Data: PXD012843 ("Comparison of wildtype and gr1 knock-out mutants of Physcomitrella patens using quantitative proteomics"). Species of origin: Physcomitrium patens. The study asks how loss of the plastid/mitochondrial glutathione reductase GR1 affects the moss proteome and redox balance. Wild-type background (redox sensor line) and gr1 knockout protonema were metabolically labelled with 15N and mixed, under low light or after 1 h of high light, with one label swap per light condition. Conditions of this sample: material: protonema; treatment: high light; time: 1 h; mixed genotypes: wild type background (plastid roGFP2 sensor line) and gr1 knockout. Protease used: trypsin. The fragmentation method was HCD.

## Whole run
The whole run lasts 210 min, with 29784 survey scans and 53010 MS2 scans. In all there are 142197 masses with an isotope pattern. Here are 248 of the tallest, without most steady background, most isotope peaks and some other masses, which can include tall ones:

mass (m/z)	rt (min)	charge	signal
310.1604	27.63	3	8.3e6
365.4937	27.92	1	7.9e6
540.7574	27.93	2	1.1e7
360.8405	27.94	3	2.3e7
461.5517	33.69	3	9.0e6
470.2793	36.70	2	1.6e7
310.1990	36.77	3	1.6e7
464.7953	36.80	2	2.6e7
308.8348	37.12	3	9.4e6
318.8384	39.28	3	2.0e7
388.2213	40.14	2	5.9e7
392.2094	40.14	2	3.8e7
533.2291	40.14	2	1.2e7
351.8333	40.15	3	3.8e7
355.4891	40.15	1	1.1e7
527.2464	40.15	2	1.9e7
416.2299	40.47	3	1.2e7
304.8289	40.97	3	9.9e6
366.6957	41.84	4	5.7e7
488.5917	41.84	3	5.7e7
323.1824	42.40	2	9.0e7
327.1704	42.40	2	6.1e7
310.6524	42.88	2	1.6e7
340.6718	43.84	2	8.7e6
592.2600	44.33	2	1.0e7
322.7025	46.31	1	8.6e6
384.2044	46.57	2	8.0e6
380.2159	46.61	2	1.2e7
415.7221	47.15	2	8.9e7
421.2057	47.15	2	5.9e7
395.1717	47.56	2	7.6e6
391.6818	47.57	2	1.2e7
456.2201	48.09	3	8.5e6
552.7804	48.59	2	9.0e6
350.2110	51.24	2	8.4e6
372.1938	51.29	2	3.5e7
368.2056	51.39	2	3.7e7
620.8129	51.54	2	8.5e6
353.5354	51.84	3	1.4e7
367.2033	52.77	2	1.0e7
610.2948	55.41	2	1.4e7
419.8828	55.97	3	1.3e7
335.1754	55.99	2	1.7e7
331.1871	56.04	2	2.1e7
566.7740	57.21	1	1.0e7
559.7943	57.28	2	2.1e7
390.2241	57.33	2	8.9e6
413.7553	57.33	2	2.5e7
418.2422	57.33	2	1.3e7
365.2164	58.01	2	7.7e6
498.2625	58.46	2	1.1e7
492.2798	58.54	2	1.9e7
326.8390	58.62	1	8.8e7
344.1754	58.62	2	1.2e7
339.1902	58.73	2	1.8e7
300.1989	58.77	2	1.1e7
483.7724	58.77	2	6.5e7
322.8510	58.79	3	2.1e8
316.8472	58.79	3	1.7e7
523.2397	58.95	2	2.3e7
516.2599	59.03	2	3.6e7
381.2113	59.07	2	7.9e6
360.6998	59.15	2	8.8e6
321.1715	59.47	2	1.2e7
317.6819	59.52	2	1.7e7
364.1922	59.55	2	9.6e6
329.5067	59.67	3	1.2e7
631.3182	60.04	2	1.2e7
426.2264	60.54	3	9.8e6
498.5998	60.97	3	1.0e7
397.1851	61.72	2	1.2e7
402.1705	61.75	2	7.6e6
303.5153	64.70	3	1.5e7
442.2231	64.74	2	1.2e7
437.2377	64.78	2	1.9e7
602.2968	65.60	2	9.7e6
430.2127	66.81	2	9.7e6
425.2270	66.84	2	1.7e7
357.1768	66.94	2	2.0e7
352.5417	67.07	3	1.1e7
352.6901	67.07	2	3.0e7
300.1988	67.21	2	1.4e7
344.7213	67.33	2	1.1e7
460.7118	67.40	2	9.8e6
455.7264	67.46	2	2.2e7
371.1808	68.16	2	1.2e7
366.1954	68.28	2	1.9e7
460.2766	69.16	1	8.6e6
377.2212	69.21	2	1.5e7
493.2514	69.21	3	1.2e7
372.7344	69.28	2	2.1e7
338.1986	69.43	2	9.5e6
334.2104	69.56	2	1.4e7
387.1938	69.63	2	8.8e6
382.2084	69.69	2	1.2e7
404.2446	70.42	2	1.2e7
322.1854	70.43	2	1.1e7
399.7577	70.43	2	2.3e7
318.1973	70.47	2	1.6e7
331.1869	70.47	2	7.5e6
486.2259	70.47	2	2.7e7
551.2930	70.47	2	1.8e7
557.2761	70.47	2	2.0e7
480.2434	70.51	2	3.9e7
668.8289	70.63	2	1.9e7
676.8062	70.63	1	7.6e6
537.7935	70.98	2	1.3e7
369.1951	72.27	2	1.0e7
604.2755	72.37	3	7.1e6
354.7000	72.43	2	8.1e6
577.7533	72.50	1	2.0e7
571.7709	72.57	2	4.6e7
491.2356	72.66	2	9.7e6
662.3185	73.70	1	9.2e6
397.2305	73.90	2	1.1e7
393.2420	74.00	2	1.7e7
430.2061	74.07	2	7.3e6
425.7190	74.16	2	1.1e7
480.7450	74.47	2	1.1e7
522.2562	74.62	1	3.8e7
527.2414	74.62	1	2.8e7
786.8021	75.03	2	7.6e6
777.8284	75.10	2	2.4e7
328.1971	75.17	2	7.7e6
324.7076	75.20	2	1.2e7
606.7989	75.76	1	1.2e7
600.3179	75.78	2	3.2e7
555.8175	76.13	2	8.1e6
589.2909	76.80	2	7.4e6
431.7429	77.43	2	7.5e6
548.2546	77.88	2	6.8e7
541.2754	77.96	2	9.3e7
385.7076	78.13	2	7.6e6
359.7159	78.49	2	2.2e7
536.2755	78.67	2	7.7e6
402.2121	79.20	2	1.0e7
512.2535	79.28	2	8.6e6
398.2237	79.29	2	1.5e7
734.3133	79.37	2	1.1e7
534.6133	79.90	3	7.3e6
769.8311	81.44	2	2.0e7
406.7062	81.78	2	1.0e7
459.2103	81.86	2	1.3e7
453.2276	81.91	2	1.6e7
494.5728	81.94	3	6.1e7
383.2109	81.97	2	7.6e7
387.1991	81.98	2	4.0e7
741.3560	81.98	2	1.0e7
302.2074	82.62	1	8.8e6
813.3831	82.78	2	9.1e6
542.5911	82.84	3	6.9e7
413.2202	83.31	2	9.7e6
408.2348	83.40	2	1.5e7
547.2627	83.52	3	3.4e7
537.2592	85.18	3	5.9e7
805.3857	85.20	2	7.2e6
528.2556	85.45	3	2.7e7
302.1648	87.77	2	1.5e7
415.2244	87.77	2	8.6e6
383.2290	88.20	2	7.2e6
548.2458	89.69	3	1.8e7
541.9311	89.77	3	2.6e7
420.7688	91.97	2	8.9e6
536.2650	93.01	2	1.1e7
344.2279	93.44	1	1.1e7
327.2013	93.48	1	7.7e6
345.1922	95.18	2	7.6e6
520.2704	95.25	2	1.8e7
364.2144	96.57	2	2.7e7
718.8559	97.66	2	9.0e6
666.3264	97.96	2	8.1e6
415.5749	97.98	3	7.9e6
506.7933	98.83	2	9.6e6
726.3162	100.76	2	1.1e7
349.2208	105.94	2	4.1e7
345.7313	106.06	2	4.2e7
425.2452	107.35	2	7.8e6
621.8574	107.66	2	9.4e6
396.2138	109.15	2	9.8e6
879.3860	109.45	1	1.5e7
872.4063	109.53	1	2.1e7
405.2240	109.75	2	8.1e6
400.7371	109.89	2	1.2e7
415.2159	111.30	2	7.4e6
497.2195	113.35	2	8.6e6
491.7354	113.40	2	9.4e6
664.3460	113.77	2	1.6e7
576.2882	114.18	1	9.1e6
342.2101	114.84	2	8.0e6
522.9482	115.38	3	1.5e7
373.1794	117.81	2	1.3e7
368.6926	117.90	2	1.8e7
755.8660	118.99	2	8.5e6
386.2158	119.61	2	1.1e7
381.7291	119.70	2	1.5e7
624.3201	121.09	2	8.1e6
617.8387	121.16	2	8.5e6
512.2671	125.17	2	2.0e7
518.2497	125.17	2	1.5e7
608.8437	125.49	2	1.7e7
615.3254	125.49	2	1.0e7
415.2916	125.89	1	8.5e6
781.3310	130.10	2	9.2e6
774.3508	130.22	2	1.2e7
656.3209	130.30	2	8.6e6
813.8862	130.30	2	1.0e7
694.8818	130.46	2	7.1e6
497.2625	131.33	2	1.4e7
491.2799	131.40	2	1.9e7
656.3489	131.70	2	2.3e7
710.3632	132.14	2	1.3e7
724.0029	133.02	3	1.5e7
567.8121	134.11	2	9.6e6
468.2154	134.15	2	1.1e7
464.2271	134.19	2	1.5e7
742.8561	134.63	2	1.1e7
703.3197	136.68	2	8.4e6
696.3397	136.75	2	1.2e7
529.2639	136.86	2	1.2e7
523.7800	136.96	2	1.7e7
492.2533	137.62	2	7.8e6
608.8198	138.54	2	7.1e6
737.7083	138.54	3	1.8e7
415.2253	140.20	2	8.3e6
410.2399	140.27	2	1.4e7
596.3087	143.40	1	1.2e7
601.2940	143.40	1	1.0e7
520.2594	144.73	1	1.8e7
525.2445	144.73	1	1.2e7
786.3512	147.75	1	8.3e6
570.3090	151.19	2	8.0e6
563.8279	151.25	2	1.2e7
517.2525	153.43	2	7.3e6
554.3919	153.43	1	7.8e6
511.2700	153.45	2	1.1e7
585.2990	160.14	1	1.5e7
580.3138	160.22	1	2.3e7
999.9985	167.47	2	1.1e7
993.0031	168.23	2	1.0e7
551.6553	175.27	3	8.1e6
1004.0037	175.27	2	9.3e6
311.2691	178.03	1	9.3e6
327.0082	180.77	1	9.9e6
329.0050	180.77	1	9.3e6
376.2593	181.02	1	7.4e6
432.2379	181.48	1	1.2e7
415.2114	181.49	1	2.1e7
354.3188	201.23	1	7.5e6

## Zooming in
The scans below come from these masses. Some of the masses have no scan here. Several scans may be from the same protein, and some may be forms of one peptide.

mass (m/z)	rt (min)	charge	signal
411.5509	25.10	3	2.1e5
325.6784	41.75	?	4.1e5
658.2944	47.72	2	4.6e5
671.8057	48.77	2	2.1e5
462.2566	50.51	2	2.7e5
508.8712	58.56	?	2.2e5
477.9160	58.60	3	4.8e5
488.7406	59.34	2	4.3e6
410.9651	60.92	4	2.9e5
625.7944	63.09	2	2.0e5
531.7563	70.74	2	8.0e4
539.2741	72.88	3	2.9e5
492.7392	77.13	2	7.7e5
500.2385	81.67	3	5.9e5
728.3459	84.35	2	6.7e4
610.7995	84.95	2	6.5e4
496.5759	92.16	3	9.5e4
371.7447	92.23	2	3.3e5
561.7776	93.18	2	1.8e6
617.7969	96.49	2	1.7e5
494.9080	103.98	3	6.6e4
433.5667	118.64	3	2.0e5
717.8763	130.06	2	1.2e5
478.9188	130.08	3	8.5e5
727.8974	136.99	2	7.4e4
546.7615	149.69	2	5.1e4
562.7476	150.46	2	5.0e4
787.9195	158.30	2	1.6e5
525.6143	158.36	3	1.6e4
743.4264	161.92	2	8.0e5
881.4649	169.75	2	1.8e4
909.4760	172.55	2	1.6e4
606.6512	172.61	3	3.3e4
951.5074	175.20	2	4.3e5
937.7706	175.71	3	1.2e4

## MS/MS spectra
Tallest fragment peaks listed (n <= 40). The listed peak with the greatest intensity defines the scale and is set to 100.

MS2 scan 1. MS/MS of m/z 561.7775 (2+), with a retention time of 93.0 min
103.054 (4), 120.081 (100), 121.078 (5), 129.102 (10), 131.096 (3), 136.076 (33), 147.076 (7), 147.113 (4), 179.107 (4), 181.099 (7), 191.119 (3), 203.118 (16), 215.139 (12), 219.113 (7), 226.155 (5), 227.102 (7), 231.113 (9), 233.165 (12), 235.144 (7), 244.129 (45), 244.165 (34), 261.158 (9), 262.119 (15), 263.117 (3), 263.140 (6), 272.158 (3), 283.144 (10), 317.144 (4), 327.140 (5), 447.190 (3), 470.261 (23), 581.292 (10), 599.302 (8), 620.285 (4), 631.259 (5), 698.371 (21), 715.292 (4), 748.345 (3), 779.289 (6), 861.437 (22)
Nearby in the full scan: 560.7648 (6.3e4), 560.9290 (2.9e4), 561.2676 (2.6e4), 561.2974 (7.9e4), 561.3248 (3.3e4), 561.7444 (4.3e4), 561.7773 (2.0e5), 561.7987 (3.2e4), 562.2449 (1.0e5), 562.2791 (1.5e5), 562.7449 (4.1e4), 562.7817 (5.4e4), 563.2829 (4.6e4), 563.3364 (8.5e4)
Annotated peaks: 120.081 (immonium F) | 129.102 (y1-H2O) | 136.076 (immonium Y) | 147.113 (y1) | 226.155 (y2-H2O) | 227.102 (internal EP) | 235.144 (internal YV-CO) | 244.165 (y2) | 262.119 (b3) | 263.140 (internal YV) | 470.261 (y4) | 581.292 (y5-H2O) | 599.302 (y5) | 698.371 (y6) | 861.437 (y7)
Match: GGFYVEPEPK
Probability correct: 0.99
Source protein: Uncharacterized protein (LOC112284582, A9T4E1)

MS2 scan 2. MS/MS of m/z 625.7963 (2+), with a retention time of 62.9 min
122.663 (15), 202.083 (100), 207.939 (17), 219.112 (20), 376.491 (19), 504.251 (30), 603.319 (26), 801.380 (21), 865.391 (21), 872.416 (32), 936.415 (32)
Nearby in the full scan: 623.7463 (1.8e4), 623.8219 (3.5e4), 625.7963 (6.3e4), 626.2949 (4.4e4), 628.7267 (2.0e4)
Annotated peaks: 202.083 (b2) | 504.251 (y5) | 603.319 (y6) | 801.380 (y8-CH4SO) | 865.391 (y8) | 872.416 (y9-CH4SO) | 936.415 (y9)
Match: SNIADM(ox)VNTGGR
Probability correct: 0.90
Source protein: Cytosol aminopeptidase domain-containing protein (LOC112295126, A0A2K1J1S8)

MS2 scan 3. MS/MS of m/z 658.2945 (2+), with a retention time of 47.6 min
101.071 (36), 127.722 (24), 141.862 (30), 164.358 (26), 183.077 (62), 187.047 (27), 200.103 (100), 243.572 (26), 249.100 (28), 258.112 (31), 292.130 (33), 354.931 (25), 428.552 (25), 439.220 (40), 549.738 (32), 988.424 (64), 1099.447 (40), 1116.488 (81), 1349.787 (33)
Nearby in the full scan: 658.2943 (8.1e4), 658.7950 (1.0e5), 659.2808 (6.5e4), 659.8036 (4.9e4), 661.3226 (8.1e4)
Annotated peaks: 101.071 (immonium Q) | 183.077 (b2-NH3) | 200.103 (b2) | 292.130 (internal QY) | 439.220 (y3) | 549.738 (y8-H2O^2) | 988.424 (y7) | 1099.447 (y8-NH3) | 1116.488 (y8)
Match: AQQYQEEYEK
Probability correct: 0.90
Source protein: Uncharacterized protein (LOC112284582, A9T4E1)

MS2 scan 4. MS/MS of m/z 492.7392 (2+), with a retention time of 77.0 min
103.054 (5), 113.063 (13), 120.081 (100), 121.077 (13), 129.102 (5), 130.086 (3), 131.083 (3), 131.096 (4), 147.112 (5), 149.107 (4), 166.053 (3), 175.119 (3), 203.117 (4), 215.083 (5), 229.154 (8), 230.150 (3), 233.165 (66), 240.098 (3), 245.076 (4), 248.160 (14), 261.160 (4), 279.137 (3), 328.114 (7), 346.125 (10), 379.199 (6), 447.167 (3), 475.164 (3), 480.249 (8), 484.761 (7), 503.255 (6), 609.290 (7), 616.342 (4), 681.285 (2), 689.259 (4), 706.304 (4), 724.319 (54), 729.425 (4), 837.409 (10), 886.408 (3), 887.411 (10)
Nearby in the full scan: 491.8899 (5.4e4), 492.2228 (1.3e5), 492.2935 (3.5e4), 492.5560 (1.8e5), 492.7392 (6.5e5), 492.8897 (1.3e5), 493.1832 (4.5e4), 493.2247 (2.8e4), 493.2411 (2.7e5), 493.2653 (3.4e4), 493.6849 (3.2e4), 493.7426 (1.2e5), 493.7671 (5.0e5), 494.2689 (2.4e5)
Annotated peaks: 120.081 (immonium F) | 129.102 (y1-H2O) | 130.086 (y1-NH3) | 147.112 (y1) | 230.150 (y2-H2O) | 233.165 (a2) | 245.076 (internal DE) | 248.160 (y2) | 261.160 (b2) | 328.114 (internal DET-H2O) | 346.125 (internal DET) | 379.199 (y3) | 480.249 (y4) | 609.290 (y5) | 706.304 (y6-H2O) | 724.319 (y6) | 837.409 (y7)
Match: FIDETMTK
Probability correct: 0.99
Source protein: Cyanobacterial aminoacyl-tRNA synthetase CAAD domain-containing protein (LOC112278543, A9S7F4)

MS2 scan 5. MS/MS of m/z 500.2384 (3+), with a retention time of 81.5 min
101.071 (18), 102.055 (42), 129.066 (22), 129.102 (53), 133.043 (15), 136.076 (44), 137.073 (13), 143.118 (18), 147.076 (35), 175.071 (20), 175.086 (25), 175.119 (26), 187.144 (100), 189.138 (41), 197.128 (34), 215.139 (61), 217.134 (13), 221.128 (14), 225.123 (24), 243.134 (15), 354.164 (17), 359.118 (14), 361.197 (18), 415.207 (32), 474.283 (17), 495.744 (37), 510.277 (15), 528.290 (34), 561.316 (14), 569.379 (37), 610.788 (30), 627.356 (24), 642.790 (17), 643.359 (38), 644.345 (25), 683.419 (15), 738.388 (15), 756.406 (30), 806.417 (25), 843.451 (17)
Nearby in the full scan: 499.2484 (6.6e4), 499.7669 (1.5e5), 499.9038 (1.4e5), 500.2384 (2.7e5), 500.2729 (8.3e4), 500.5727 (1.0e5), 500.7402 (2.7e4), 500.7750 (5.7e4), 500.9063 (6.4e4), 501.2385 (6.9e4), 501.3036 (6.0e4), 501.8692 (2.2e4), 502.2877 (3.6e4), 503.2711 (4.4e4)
Annotated peaks: 102.055 (immonium E) | 175.119 (y1) | 187.144 (a2) | 197.128 (b2-H2O) | 215.139 (b2) | 361.197 (y2) | 474.283 (y3) | 561.316 (y4) | 610.788 (y10-CH4SO^2) | 642.790 (y10^2)
Match: TIKDEGM(ox)M(ox)SLWR
Probability correct: 0.90
Source protein: a variant or close relative of ADP/ATP translocase (LOC112294188, A0A2K1J443)

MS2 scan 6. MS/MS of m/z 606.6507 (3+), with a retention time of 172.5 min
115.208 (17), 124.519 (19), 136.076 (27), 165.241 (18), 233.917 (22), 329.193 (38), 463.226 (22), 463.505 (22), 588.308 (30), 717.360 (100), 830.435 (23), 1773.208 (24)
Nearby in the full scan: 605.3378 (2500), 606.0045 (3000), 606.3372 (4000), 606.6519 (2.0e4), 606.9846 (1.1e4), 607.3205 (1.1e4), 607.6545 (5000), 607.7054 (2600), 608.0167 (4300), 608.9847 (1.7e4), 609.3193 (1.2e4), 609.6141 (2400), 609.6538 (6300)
Annotated peaks: 136.076 (immonium Y) | 329.193 (y3) | 588.308 (y6) | 717.360 (y7) | 830.435 (y8)
Match: LYANDLANLIESATPGR
Probability correct: 0.90
Source protein: alanine--glyoxylate transaminase (LOC112287430, A9RWB7)

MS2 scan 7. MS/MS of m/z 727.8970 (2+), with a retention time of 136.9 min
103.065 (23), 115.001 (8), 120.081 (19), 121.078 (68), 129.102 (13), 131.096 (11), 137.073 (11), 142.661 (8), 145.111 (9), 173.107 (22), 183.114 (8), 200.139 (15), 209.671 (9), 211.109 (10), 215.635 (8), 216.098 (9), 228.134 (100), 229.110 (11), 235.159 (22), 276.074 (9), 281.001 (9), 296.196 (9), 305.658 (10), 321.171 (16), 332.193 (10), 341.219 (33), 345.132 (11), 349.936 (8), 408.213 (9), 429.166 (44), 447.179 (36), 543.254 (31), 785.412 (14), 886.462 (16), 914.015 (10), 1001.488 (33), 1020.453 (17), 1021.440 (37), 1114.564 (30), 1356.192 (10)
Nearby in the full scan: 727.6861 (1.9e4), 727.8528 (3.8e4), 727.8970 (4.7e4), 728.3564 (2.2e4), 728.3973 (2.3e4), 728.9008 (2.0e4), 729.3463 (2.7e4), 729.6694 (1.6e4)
Annotated peaks: 129.102 (y1-H2O) | 200.139 (a2) | 211.109 (b2-NH3) | 228.134 (b2) | 332.193 (y3) | 341.219 (b3) | 785.412 (y7) | 886.462 (y8) | 1001.488 (y9) | 1114.564 (y10)
Match: INLLDTPDQIANK
Probability correct: 0.99
Source protein: tryptophan--tRNA ligase (LOC112290144, A0A7I4F2J7)

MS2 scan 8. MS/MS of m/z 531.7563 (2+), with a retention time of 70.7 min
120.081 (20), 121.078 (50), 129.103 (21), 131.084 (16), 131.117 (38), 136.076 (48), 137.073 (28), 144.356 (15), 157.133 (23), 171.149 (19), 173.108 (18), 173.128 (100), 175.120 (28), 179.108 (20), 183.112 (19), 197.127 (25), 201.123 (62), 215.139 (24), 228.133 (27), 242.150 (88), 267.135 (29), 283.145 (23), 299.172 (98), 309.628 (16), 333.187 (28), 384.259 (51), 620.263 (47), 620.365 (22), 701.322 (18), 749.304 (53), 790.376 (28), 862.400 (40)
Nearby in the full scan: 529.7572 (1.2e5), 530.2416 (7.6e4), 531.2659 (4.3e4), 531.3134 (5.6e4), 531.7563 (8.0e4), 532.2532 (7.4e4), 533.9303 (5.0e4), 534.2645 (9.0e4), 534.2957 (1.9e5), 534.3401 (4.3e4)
Annotated peaks: 173.128 (a2) | 175.120 (y1) | 183.112 (b2-H2O) | 201.123 (b2) | 333.187 (y3) | 620.263 (y6) | 749.304 (y7) | 862.400 (y8)
Match: SLLEGDDTGR
Probability correct: 0.99
Source protein: Strictosidine synthase conserved region domain-containing protein (LOC112280467, A9S814)

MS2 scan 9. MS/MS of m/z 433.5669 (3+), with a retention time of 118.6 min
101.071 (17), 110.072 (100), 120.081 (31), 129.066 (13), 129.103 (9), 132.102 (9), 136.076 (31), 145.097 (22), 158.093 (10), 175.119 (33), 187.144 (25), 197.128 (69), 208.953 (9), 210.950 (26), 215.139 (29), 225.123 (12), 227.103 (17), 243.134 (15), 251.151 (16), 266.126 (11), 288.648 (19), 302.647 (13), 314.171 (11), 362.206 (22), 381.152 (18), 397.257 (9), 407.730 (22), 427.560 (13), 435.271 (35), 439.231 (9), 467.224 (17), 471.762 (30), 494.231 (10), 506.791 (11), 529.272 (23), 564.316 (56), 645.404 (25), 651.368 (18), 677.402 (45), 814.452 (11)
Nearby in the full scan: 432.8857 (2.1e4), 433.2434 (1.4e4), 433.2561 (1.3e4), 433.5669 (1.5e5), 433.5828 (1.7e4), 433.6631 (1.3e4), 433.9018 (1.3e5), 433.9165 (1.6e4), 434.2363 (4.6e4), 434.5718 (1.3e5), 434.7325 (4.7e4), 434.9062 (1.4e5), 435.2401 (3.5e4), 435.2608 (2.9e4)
Annotated peaks: 101.071 (a1) | 110.072 (immonium H) | 120.081 (immonium F) | 129.066 (internal GA) | 158.093 (y1-NH3) | 175.119 (y1) | 215.139 (internal IE-CO) | 225.123 (b2-NH3) | 243.134 (internal IE) | 251.151 (internal HI) | 266.126 (internal GAH) | 302.647 (b6-H2O^2) | 381.152 (internal DGAH) | 407.730 (y6^2) | 427.560 (parent-H2O^3) | 435.271 (y3) | 467.224 (b5-H2O) | 471.762 (y8^2) | 529.272 (y9^2) | 564.316 (y4) | 677.402 (y5) | 814.452 (y6)
Match: QLDGAHIEFLR
Probability correct: 0.99
Source protein: Phospho-2-dehydro-3-deoxyheptonate aldolase (LOC112291063, A0A2K1JHV8)

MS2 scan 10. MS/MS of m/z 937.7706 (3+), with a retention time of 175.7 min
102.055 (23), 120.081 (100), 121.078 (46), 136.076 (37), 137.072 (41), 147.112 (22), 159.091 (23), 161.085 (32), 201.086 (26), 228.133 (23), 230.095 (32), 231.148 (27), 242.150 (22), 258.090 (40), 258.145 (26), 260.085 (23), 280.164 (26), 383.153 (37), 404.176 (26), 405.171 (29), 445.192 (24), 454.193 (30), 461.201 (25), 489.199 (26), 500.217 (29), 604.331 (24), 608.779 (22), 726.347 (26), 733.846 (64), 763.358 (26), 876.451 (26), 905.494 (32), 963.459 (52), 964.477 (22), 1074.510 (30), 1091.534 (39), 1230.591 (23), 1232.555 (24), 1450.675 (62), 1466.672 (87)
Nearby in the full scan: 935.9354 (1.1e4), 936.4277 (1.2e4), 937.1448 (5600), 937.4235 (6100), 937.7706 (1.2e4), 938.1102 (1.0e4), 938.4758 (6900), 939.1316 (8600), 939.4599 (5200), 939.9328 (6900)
Annotated peaks: 102.055 (a1) | 120.081 (immonium F) | 147.112 (y1) | 159.091 (immonium W) | 201.086 (b2) | 242.150 (internal AAV) | 258.145 (y2-H2O) | 383.153 (b4-H2O) | 445.192 (internal VDET) | 454.193 (b5-H2O) | 763.358 (y6) | 876.451 (y7) | 1074.510 (y9-NH3) | 1091.534 (y9)
Match: EAEAAVDETSAAAEDFLQSLTEAWEK
Probability correct: 0.60
Source protein: a variant or close relative of Cyanobacterial aminoacyl-tRNA synthetase CAAD domain-containing protein (LOC112278543, A9S7F4), if the peptide is right

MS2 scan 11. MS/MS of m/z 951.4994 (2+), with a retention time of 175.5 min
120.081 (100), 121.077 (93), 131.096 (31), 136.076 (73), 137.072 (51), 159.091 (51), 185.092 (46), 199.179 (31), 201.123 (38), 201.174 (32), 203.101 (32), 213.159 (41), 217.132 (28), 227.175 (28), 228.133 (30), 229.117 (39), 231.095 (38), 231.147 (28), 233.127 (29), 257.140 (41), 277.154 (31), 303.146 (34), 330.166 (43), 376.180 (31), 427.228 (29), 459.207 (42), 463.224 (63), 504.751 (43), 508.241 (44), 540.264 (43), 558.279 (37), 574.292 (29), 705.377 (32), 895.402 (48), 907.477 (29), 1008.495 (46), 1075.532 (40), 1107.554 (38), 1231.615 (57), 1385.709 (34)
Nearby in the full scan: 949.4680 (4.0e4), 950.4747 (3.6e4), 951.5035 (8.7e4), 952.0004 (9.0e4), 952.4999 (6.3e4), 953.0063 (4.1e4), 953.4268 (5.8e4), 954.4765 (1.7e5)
Annotated peaks: 120.081 (immonium F) | 201.123 (a2) | 229.117 (b2) | 330.166 (b3) | 427.228 (y4) | 459.207 (b4) | 540.264 (b5-H2O) | 558.279 (b5) | 574.292 (y5) | 1075.532 (y10) | 1231.615 (y12)
Match: LDTEVIGVSIDSVFSHLA
Probability correct: 0.90
Source protein: thioredoxin-dependent peroxiredoxin (PHYPA_000930, A0A2K1L8Z5)

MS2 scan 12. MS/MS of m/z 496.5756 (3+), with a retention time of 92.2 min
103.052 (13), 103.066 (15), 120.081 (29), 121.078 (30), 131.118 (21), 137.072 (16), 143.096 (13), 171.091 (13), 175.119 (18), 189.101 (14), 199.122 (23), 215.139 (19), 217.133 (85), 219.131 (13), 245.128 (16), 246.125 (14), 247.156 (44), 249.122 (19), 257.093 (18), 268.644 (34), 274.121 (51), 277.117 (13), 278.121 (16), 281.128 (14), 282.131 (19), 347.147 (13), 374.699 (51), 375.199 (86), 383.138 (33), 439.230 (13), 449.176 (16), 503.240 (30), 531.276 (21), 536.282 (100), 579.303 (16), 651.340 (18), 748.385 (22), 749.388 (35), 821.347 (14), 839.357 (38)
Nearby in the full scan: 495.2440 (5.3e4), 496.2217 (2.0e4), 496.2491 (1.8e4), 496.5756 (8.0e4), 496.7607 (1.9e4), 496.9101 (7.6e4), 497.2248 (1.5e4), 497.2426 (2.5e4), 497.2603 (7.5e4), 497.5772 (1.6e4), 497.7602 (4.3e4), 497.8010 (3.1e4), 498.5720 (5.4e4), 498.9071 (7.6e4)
Annotated peaks: 175.119 (y1) | 268.644 (y4^2) | 439.230 (y3) | 449.176 (b4-H2O) | 536.282 (y4) | 821.347 (b8-H2O) | 839.357 (b8)
Match: EHAELGSDLPYTR
Probability correct: 0.90
Source protein: Complex III subunit VII (LOC112277179, A9TET2)

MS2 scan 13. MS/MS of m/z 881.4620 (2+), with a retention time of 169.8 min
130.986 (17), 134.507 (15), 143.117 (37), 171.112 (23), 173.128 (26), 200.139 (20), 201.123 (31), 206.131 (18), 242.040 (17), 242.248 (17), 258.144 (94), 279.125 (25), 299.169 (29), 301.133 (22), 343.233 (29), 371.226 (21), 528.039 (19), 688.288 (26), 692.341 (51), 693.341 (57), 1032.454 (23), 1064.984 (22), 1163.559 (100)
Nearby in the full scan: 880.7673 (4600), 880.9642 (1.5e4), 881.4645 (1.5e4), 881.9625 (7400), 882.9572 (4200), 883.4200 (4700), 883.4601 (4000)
Annotated peaks: -
Match: not identified

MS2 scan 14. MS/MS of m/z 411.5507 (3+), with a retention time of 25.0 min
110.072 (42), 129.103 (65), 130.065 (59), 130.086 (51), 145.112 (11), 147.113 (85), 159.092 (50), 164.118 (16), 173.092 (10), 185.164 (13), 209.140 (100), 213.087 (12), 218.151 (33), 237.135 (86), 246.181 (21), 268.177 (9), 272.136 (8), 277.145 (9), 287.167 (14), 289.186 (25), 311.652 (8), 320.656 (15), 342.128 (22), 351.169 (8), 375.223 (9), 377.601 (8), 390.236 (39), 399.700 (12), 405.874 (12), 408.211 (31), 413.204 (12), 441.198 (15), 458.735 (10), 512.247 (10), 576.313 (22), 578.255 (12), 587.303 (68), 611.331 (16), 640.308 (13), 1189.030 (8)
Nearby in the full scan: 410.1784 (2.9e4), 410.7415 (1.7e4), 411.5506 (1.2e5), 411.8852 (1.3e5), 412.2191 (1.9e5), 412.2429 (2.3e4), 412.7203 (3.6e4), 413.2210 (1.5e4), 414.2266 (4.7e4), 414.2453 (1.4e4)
Annotated peaks: 129.103 (y1-H2O) | 130.086 (y1-NH3) | 147.113 (y1) | 159.092 (immonium W) | 218.151 (y2) | 268.177 (b2-NH3) | 289.186 (y3) | 320.656 (b5-NH3^2) | 390.236 (y4) | 405.874 (parent-NH3^3) | 408.211 (y7-H2O^2) | 413.204 (b6-H2O^2) | 512.247 (b4-NH3) | 576.313 (y5) | 640.308 (b5-NH3)
Match: KRDEQWTAAK
Probability correct: 0.99
Source protein: a variant or close relative of Uncharacterized protein (LOC112284582, A9T4E1)

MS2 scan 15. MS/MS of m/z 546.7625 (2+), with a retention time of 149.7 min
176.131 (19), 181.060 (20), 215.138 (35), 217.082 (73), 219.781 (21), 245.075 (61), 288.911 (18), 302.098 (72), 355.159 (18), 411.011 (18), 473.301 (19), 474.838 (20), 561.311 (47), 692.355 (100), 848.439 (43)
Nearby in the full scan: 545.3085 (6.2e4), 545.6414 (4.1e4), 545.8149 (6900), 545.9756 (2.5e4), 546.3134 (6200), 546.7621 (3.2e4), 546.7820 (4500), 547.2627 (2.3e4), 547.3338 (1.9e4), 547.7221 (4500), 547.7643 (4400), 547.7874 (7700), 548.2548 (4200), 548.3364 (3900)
Annotated peaks: 217.082 (a2) | 245.075 (b2) | 302.098 (b3) | 561.311 (y4) | 692.355 (y5) | 848.439 (y7)
Match: DEGVMSLWR
Probability correct: 0.99
Source protein: ADP/ATP translocase (LOC112294188, A0A2K1J443)

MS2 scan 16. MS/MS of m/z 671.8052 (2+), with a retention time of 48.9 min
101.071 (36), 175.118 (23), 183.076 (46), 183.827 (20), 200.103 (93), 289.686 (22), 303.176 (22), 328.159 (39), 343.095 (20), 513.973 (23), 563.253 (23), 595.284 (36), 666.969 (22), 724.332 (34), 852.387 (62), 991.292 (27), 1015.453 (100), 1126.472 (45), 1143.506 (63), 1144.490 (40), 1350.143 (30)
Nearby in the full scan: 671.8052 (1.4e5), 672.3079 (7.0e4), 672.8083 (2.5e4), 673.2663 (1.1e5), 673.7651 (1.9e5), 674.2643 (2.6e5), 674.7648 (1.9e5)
Annotated peaks: 101.071 (immonium Q) | 175.118 (y1) | 183.076 (b2-NH3) | 200.103 (b2) | 303.176 (y2) | 328.159 (b3) | 563.253 (y8-H2O^2) | 595.284 (y4) | 724.332 (y5) | 852.387 (y6) | 1015.453 (y7) | 1126.472 (y8-NH3) | 1143.506 (y8)
Match: AQQYQEEYQR
Probability correct: 0.99
Source protein: a variant or close relative of Uncharacterized protein (LOC112284582, A9T4E1)

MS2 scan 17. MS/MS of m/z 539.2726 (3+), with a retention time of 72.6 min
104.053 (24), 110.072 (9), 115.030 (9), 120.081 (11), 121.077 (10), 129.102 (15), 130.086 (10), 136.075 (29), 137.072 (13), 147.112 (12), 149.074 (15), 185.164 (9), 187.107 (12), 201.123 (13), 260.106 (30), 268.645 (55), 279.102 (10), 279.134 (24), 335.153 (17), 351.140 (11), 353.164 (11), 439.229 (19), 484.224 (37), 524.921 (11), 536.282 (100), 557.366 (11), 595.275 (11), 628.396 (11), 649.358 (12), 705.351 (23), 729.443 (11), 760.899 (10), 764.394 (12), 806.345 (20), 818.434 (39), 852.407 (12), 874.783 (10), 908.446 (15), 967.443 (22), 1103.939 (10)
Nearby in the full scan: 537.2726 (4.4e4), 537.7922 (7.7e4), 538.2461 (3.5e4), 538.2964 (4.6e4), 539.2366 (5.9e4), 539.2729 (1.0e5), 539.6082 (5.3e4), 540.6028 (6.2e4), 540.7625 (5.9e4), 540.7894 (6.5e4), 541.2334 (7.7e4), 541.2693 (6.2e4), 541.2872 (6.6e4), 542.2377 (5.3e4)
Against scan 12, this peptide measures about 128.09 Da heavier. Recurring here: that scan's y3, y4 and y4^2. Shifted by that mass: that scan's b8 to 967.443 (b9 here).
Annotated peaks: 110.072 (immonium H) | 136.075 (immonium Y) | 268.645 (y4^2) | 439.229 (y3) | 484.224 (b9^2) | 536.282 (y4) | 595.275 (b5) | 649.358 (y5) | 764.394 (y6) | 852.407 (b8) | 908.446 (y8) | 967.443 (b9)
Match: KEHAELGSDLPYTR
Probability correct: 0.90
Source protein: Complex III subunit VII (LOC112277179, A9TET2)

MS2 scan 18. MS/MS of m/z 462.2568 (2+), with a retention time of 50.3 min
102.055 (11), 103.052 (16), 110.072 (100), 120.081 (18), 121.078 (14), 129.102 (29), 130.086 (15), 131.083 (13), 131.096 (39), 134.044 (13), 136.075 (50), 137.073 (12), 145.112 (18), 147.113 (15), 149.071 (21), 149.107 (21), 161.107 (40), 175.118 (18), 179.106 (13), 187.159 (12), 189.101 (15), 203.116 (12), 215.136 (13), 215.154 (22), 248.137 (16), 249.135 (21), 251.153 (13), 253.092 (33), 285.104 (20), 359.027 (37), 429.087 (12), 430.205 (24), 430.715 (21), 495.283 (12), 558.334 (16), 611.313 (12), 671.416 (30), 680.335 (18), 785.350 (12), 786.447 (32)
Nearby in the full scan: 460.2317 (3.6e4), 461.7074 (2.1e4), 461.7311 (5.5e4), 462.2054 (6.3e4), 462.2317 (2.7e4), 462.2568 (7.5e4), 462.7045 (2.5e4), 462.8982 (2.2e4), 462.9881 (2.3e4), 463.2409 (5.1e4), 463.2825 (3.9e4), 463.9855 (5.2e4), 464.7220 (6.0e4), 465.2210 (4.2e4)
Annotated peaks: 110.072 (immonium H) | 175.118 (y1) | 253.092 (b2) | 558.334 (y5) | 671.416 (y6) | 786.447 (y7)
Match: HDIIGNVR
Probability correct: 0.95
Source protein: alanine--glyoxylate transaminase (LOC112287430, A9RWB7)

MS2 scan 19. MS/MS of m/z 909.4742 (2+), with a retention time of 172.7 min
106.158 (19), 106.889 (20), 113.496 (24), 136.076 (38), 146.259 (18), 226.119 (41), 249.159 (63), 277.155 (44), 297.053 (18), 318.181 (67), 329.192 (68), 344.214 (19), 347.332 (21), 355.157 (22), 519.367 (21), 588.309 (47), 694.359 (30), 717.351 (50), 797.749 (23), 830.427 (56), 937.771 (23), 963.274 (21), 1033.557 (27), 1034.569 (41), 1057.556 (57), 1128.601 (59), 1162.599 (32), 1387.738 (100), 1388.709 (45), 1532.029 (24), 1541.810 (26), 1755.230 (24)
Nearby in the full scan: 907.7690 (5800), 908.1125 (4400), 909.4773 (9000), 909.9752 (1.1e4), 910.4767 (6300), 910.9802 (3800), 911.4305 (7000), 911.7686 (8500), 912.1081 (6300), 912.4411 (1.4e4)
The same neutral mass as scan 6, at another charge and at about the same time. Shared peaks include that scan's y3, y6 and y7.
Annotated peaks: 136.076 (immonium Y) | 249.159 (a2) | 277.155 (b2) | 329.192 (y3) | 588.309 (y6) | 717.351 (y7) | 1057.556 (y10) | 1128.601 (y11) | 1388.709 (b13)
Match: LYANDLANLIESATPGR
Probability correct: 0.99
Source protein: alanine--glyoxylate transaminase (LOC112287430, A9RWB7)

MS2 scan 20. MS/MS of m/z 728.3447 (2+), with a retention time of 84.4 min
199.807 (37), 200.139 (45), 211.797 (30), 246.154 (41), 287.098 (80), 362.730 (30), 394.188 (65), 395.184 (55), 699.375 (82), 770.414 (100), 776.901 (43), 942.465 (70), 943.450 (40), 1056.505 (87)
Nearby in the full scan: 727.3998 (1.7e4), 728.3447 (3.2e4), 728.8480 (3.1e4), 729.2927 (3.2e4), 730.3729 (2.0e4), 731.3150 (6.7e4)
Annotated peaks: 246.154 (y2) | 287.098 (b3) | 699.375 (y6) | 770.414 (y7) | 942.465 (y9) | 1056.505 (y10)
Match: GDNINGDAPNLEAR
Probability correct: 0.90
Source protein: Phospho-2-dehydro-3-deoxyheptonate aldolase (LOC112291063, A0A2K1JHV8)

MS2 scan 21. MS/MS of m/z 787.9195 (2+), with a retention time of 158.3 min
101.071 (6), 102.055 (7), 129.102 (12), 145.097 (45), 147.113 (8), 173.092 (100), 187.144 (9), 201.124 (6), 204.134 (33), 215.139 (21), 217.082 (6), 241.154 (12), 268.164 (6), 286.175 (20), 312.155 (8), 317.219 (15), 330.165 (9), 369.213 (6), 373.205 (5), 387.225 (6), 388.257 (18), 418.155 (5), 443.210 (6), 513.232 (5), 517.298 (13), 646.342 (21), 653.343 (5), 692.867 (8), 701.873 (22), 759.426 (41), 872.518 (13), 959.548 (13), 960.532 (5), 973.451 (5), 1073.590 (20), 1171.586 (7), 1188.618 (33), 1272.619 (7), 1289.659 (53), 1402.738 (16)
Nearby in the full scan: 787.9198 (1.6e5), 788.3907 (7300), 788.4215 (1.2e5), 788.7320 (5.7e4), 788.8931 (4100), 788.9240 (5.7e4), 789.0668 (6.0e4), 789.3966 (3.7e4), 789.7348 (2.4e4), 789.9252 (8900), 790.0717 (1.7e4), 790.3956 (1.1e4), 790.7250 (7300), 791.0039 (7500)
Annotated peaks: 102.055 (immonium E) | 129.102 (y1-H2O) | 145.097 (a2) | 147.113 (y1) | 173.092 (b2) | 187.144 (internal LT-CO) | 201.124 (internal SI) | 204.134 (y2) | 215.139 (internal LT) | 217.082 (internal TD) | 268.164 (b3-H2O) | 286.175 (b3) | 312.155 (internal LTD-H2O) | 317.219 (y3) | 330.165 (internal LTD) | 369.213 (b4-H2O) | 387.225 (b4) | 388.257 (y4) | 418.155 (internal TDNS) | 517.298 (y5) | 646.342 (y6) | 692.867 (y13-H2O^2) | 701.873 (y13^2) | 759.426 (y7) | 872.518 (y8) | 959.548 (y9) | 1073.590 (y10) | 1171.586 (y11-NH3) | 1188.618 (y11) | 1272.619 (y12-NH3) | 1289.659 (y12) | 1402.738 (y13)
Match: TALTDNSIIEEALGK
Probability correct: 0.99
Source protein: a variant or close relative of Uncharacterized protein (LOC112284582, A9T4E1)

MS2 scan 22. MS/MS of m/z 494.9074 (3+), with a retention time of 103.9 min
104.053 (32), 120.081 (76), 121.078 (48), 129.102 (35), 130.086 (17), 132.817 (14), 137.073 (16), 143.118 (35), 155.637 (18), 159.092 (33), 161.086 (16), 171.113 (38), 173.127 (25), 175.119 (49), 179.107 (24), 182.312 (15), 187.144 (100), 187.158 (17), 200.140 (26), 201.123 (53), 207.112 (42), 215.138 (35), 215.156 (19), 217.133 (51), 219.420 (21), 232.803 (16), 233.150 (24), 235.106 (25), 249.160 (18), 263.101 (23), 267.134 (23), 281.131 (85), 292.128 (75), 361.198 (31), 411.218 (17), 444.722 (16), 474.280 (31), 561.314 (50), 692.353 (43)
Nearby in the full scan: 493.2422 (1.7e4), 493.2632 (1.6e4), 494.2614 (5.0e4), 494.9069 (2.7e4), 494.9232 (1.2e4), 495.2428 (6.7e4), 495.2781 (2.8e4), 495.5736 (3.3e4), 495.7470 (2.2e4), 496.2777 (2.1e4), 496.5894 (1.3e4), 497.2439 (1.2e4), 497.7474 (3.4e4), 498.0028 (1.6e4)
Against scan 5, the neutral mass is about 15.99 Da lighter. Recurring here: that scan's b2, y1, y2, y3 and y4.
Annotated peaks: 104.053 (immonium M) | 159.092 (immonium W) | 175.119 (y1) | 187.144 (a2) | 215.138 (b2) | 361.198 (y2) | 474.280 (y3) | 561.314 (y4) | 692.353 (y5)
Match: TIKDEGM(ox)MSLWR
Probability correct: 0.98
Source protein: a variant or close relative of ADP/ATP translocase (LOC112294188, A0A2K1J443)

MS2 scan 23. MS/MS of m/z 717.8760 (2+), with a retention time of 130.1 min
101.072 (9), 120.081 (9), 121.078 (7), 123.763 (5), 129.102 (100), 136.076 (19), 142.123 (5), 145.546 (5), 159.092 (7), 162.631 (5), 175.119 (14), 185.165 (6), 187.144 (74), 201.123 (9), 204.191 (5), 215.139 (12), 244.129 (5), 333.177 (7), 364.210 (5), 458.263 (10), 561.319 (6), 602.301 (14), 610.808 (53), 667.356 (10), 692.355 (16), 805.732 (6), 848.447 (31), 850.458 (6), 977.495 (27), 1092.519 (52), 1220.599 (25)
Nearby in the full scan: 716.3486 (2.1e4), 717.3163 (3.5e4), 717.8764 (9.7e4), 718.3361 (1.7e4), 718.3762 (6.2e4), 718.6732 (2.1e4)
Compared with scan 15, the neutral mass is about 342.23 Da heavier. The peaks in common include scan 15's y4, y5 and y7.
Annotated peaks: 159.092 (immonium W) | 175.119 (y1) | 187.144 (a2) | 201.123 (internal SL) | 215.139 (b2) | 244.129 (internal KD) | 458.263 (b4) | 561.319 (y4) | 602.301 (y10-NH3^2) | 610.808 (y10^2) | 667.356 (y11^2) | 692.355 (y5) | 848.447 (y7) | 977.495 (y8) | 1092.519 (y9) | 1220.599 (y10)
Match: TIKDEGVMSLWR
Probability correct: 0.99
Source protein: ADP/ATP translocase (LOC112294188, A0A2K1J443)

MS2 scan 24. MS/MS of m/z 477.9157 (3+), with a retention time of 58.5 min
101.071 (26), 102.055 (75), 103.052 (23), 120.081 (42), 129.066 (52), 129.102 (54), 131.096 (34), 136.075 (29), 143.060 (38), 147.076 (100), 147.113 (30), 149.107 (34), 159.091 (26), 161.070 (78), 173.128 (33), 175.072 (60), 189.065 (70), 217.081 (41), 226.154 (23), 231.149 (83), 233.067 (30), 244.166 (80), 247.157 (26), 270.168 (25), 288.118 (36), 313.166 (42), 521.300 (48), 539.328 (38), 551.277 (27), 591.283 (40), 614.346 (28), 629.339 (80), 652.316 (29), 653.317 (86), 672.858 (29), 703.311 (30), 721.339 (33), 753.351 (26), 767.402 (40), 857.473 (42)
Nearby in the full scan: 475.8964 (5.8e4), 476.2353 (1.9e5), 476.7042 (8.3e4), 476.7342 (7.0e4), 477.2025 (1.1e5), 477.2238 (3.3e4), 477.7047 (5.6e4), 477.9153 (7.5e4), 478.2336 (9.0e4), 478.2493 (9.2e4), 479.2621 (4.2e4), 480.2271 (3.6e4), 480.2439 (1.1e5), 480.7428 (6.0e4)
Annotated peaks: 101.071 (immonium Q) | 102.055 (immonium E) | 129.102 (y1-H2O) | 147.076 (a2) | 147.113 (y1) | 175.072 (b2) | 226.154 (y2-H2O) | 244.166 (y2) | 288.118 (internal SEA) | 521.300 (y9^2) | 614.346 (y5) | 629.339 (y11^2) | 672.858 (y12^2) | 857.473 (y7)
Match: SSSEAIDKEIQPK
Probability correct: 0.99
Source protein: MBD domain-containing protein (LOC112291433, A9T1G2)

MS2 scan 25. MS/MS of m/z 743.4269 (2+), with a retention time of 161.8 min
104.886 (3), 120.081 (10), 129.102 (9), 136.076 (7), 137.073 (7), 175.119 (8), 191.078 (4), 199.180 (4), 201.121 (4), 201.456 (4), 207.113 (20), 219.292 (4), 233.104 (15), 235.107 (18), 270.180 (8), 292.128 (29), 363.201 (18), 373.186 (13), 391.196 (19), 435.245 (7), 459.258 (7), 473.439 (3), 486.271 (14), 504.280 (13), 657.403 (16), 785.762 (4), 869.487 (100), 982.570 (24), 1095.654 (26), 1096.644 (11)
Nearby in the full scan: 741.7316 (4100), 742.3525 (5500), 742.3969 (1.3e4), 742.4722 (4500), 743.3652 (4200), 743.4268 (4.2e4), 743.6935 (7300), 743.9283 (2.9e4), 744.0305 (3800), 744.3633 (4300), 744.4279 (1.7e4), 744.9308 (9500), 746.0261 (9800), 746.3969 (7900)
Annotated peaks: 120.081 (immonium F) | 175.119 (y1) | 207.113 (a2) | 235.107 (b2) | 270.180 (internal GVL) | 292.128 (b3) | 363.201 (a4) | 373.186 (b4-H2O) | 391.196 (b4) | 435.245 (y8^2) | 486.271 (b5-H2O) | 504.280 (b5) | 657.403 (y6) | 869.487 (y8) | 982.570 (y9) | 1095.654 (y10)
Match: SFGVLIPDQGIALR
Probability correct: 0.99
Source protein: thioredoxin-dependent peroxiredoxin (PHYPA_000930, A0A2K1L8Z5)

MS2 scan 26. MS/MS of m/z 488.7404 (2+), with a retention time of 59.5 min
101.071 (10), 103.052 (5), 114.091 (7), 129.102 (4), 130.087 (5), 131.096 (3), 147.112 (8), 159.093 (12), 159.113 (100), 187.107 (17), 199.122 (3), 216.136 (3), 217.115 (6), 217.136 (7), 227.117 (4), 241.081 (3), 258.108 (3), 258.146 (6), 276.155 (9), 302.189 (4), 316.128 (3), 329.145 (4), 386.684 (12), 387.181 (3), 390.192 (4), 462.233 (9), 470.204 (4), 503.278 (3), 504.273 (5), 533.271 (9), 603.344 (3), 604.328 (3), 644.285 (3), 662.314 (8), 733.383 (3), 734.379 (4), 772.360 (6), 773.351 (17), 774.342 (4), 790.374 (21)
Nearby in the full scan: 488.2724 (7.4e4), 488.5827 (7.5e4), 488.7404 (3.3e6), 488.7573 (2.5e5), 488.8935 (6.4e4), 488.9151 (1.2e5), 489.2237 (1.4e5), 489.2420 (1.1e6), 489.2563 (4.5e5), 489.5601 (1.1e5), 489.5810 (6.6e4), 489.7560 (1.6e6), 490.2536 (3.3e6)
Annotated peaks: 101.071 (immonium Q) | 129.102 (y1-H2O) | 130.087 (y1-NH3) | 147.112 (y1) | 159.093 (immonium W) | 159.113 (a2) | 187.107 (b2) | 258.108 (internal QE) | 258.146 (y2-H2O) | 276.155 (y2) | 316.128 (internal WE) | 329.145 (internal QEA) | 386.684 (y6-H2O^2) | 387.181 (y6-NH3^2) | 462.233 (y3) | 533.271 (y4) | 662.314 (y5) | 772.360 (y6-H2O) | 773.351 (y6-NH3) | 790.374 (y6)
Match: SVQEAWEK
Probability correct: 0.99
Source protein: Cyanobacterial aminoacyl-tRNA synthetase CAAD domain-containing protein (LOC112278543, A9S7F4)

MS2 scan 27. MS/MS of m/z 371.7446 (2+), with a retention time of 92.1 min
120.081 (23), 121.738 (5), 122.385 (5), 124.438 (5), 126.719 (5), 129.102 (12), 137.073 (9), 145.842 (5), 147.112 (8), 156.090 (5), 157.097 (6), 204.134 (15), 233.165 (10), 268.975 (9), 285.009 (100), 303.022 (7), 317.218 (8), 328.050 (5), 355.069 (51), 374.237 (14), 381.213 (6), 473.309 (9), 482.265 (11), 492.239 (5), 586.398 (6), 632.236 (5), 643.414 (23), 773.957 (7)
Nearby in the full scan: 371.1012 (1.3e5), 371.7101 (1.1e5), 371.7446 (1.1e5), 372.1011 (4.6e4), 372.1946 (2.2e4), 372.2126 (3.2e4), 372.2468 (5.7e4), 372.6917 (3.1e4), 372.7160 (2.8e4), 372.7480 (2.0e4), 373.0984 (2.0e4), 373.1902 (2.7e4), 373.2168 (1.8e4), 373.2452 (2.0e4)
Annotated peaks: 129.102 (a2) | 147.112 (y1) | 157.097 (b2) | 204.134 (y2) | 317.218 (y3) | 374.237 (y4) | 473.309 (y5) | 586.398 (y6) | 643.414 (y7)
Match: VGLVGLGK
Probability correct: 0.99
Source protein: Cytosol aminopeptidase domain-containing protein (LOC112295126, A0A2K1J1S8)

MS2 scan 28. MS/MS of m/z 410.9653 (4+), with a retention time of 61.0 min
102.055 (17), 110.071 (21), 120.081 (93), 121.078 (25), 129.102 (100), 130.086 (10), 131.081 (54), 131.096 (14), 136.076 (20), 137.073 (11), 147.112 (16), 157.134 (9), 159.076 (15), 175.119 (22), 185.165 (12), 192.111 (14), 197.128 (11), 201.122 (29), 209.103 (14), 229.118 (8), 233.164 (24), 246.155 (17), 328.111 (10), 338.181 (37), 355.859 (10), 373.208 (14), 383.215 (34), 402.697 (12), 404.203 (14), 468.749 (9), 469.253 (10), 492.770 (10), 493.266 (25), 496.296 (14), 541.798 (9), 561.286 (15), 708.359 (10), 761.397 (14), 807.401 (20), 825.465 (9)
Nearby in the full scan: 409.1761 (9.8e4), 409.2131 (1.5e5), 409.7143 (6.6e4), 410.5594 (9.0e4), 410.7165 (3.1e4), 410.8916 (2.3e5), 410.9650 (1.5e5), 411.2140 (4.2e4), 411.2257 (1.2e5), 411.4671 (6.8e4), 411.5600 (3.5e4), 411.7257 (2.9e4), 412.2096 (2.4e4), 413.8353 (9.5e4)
Annotated peaks: 102.055 (immonium E) | 110.071 (immonium H) | 131.081 (a2) | 136.076 (immonium Y) | 159.076 (b2) | 175.119 (y1) | 338.181 (y2) | 404.203 (y6^2) | 807.401 (y6)
Match: SALGTHAPVPEKDYR
Probability correct: 0.90
Source protein: Uncharacterized protein (LOC112281367, A9SPX3)

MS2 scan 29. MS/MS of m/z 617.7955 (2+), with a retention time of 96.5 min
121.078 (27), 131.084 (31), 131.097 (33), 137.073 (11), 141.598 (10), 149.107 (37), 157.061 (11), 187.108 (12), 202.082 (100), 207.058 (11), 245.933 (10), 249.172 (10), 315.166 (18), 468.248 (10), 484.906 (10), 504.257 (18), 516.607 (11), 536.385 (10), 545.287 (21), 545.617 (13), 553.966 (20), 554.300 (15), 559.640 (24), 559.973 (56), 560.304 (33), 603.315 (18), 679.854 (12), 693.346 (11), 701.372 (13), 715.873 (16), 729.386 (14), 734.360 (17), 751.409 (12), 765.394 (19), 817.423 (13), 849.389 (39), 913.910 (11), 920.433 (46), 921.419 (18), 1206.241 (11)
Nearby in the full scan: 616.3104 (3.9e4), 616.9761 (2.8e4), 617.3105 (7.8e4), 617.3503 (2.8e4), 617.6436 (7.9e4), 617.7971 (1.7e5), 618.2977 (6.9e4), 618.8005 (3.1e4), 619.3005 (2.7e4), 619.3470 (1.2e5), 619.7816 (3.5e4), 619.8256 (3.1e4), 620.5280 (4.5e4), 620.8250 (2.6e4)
Against scan 2, the neutral mass is about 16.00 Da lighter. The peaks in common include scan 2's b2, y5 and y6. Moved by the same mass: scan 2's y8 to 849.389, y9 to 920.433.
Annotated peaks: 202.082 (b2) | 315.166 (b3) | 504.257 (y5) | 603.315 (y6) | 734.360 (y7) | 849.389 (y8) | 920.433 (y9)
Match: SNIADMVNTGGR
Probability correct: 0.99
Source protein: Cytosol aminopeptidase domain-containing protein (LOC112295126, A0A2K1J1S8)

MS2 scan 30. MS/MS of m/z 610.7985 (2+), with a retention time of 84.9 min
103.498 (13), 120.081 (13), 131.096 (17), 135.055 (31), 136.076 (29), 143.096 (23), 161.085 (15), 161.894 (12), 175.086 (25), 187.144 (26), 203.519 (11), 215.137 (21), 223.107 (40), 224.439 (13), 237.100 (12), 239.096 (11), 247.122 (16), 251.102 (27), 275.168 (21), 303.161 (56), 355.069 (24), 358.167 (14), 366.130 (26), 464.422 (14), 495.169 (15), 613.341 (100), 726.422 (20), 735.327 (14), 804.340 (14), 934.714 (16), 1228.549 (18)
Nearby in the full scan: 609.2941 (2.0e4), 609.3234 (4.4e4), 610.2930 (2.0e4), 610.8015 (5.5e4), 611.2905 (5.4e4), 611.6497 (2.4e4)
Annotated peaks: 136.076 (immonium Y) | 223.107 (a2) | 251.102 (b2) | 366.130 (b3) | 495.169 (b4) | 613.341 (y6) | 726.422 (y7)
Match: SYDELPAAAQR
Probability correct: 0.90
Source protein: Adenylosuccinate synthetase 2, chloroplastic (PURA2, A9TIK2)

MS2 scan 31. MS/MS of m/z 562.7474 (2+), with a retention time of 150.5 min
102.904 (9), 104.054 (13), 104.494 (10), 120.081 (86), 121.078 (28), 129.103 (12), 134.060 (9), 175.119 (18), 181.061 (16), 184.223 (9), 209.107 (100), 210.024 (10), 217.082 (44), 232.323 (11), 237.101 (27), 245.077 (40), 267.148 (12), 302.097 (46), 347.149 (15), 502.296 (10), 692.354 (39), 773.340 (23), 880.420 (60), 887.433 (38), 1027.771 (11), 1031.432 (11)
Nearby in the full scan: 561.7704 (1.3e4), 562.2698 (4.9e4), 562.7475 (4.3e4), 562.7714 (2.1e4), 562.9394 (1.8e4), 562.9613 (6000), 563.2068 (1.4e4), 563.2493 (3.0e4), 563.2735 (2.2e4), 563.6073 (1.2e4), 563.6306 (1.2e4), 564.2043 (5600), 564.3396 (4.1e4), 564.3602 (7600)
Annotated peaks: 104.054 (immonium M) | 175.119 (y1) | 217.082 (a2) | 245.077 (b2) | 302.097 (b3) | 692.354 (y5) | 880.420 (y7)
Match: DEGMMSLWR
Probability correct: 0.95
Source protein: a variant or close relative of ADP/ATP translocase (LOC112294188, A0A2K1J443)

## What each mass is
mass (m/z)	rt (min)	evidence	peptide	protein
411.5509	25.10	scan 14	KRDEQWTAAK	a variant or close relative of Uncharacterized protein (A9T4E1)
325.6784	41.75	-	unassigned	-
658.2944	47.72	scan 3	AQQYQEEYEK	Uncharacterized protein (A9T4E1)
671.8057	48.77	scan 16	AQQYQEEYQR	a variant or close relative of Uncharacterized protein (A9T4E1)
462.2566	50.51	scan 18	HDIIGNVR	alanine--glyoxylate transaminase (A9RWB7)
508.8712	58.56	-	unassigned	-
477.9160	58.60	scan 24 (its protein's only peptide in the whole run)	SSSEAIDKEIQPK	MBD domain-containing protein (A9T1G2) (rests on one peptide)
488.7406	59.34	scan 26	SVQEAWEK	Cyanobacterial aminoacyl-tRNA synthetase CAAD domain-containing protein (A9S7F4)
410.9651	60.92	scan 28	SALGTHAPVPEKDYR	Uncharacterized protein (A9SPX3)
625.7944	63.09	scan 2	SNIADM(ox)VNTGGR	Cytosol aminopeptidase domain-containing protein (A0A2K1J1S8)
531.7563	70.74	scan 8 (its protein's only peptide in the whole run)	SLLEGDDTGR	Strictosidine synthase conserved region domain-containing protein (A9S814) (rests on one peptide)
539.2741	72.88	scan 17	KEHAELGSDLPYTR	Complex III subunit VII (A9TET2)
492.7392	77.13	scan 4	FIDETMTK	Cyanobacterial aminoacyl-tRNA synthetase CAAD domain-containing protein (A9S7F4)
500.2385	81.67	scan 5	TIKDEGM(ox)M(ox)SLWR	a variant or close relative of ADP/ATP translocase (A0A2K1J443)
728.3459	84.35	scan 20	GDNINGDAPNLEAR	Phospho-2-dehydro-3-deoxyheptonate aldolase (A0A2K1JHV8)
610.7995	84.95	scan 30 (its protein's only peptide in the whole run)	SYDELPAAAQR	PURA2 (rests on one peptide)
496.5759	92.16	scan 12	EHAELGSDLPYTR	Complex III subunit VII (A9TET2)
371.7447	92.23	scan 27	VGLVGLGK	Cytosol aminopeptidase domain-containing protein (A0A2K1J1S8)
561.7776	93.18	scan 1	GGFYVEPEPK	Uncharacterized protein (A9T4E1)
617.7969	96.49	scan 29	SNIADMVNTGGR	Cytosol aminopeptidase domain-containing protein (A0A2K1J1S8)
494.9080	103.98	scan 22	TIKDEGM(ox)MSLWR	a variant or close relative of ADP/ATP translocase (A0A2K1J443)
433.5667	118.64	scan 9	QLDGAHIEFLR	Phospho-2-dehydro-3-deoxyheptonate aldolase (A0A2K1JHV8)
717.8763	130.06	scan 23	TIKDEGVMSLWR	ADP/ATP translocase (A0A2K1J443)
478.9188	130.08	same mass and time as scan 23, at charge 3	TIKDEGVMSLWR	ADP/ATP translocase (A0A2K1J443)
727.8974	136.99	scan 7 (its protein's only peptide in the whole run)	INLLDTPDQIANK	tryptophan--tRNA ligase (A0A7I4F2J7) (rests on one peptide)
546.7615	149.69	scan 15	DEGVMSLWR	ADP/ATP translocase (A0A2K1J443)
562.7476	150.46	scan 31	DEGMMSLWR	a variant or close relative of ADP/ATP translocase (A0A2K1J443)
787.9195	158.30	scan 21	TALTDNSIIEEALGK	a variant or close relative of Uncharacterized protein (A9T4E1)
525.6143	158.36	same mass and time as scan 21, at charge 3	TALTDNSIIEEALGK	a variant or close relative of Uncharacterized protein (A9T4E1)
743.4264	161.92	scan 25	SFGVLIPDQGIALR	thioredoxin-dependent peroxiredoxin (A0A2K1L8Z5)
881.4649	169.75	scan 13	unassigned	-
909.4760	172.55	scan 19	LYANDLANLIESATPGR	alanine--glyoxylate transaminase (A9RWB7)
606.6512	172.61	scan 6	LYANDLANLIESATPGR	alanine--glyoxylate transaminase (A9RWB7)
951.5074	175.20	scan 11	LDTEVIGVSIDSVFSHLA	thioredoxin-dependent peroxiredoxin (A0A2K1L8Z5)
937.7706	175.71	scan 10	EAEAAVDETSAAAEDFLQSLTEAWEK (uncertain)	a variant or close relative of Cyanobacterial aminoacyl-tRNA synthetase CAAD domain-containing protein (A9S7F4), if the peptide is right

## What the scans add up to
- Scans 1, 3, 14, 16 and 21: 5 peptides of Uncharacterized protein (LOC112284582, A9T4E1) or of its close relatives.
- Scans 2, 27 and 29: 2 peptides of Cytosol aminopeptidase domain-containing protein (LOC112295126, A0A2K1J1S8). These scans cover residues 196-203 and 556-567 of its 623 residues.
- Scans 4 and 26: 2 peptides of Cyanobacterial aminoacyl-tRNA synthetase CAAD domain-containing protein (LOC112278543, A9S7F4). These scans cover residues 98-105 and 171-178 of its 182 residues. Scan 10 may belong here too.
- Scans 5, 15, 22, 23 and 31: 4 peptides of ADP/ATP translocase (LOC112294188, A0A2K1J443) or of its close relatives.
- Scans 6, 18 and 19: 2 peptides of alanine--glyoxylate transaminase (LOC112287430, A9RWB7). These scans cover residues 240-256 and 400-407 of its 482 residues.
- Scans 9 and 20: 2 peptides of Phospho-2-dehydro-3-deoxyheptonate aldolase (LOC112291063, A0A2K1JHV8). These scans cover residues 243-256 and 380-390 of its 580 residues.
- Scans 11 and 25: 2 peptides of thioredoxin-dependent peroxiredoxin (PHYPA_000930, A0A2K1L8Z5). These scans cover residues 152-169 and 198-211 of its 282 residues.
- Scans 12 and 17: 2 peptides of Complex III subunit VII (LOC112277179, A9TET2). These scans cover residues 109-122 of its 125 residues.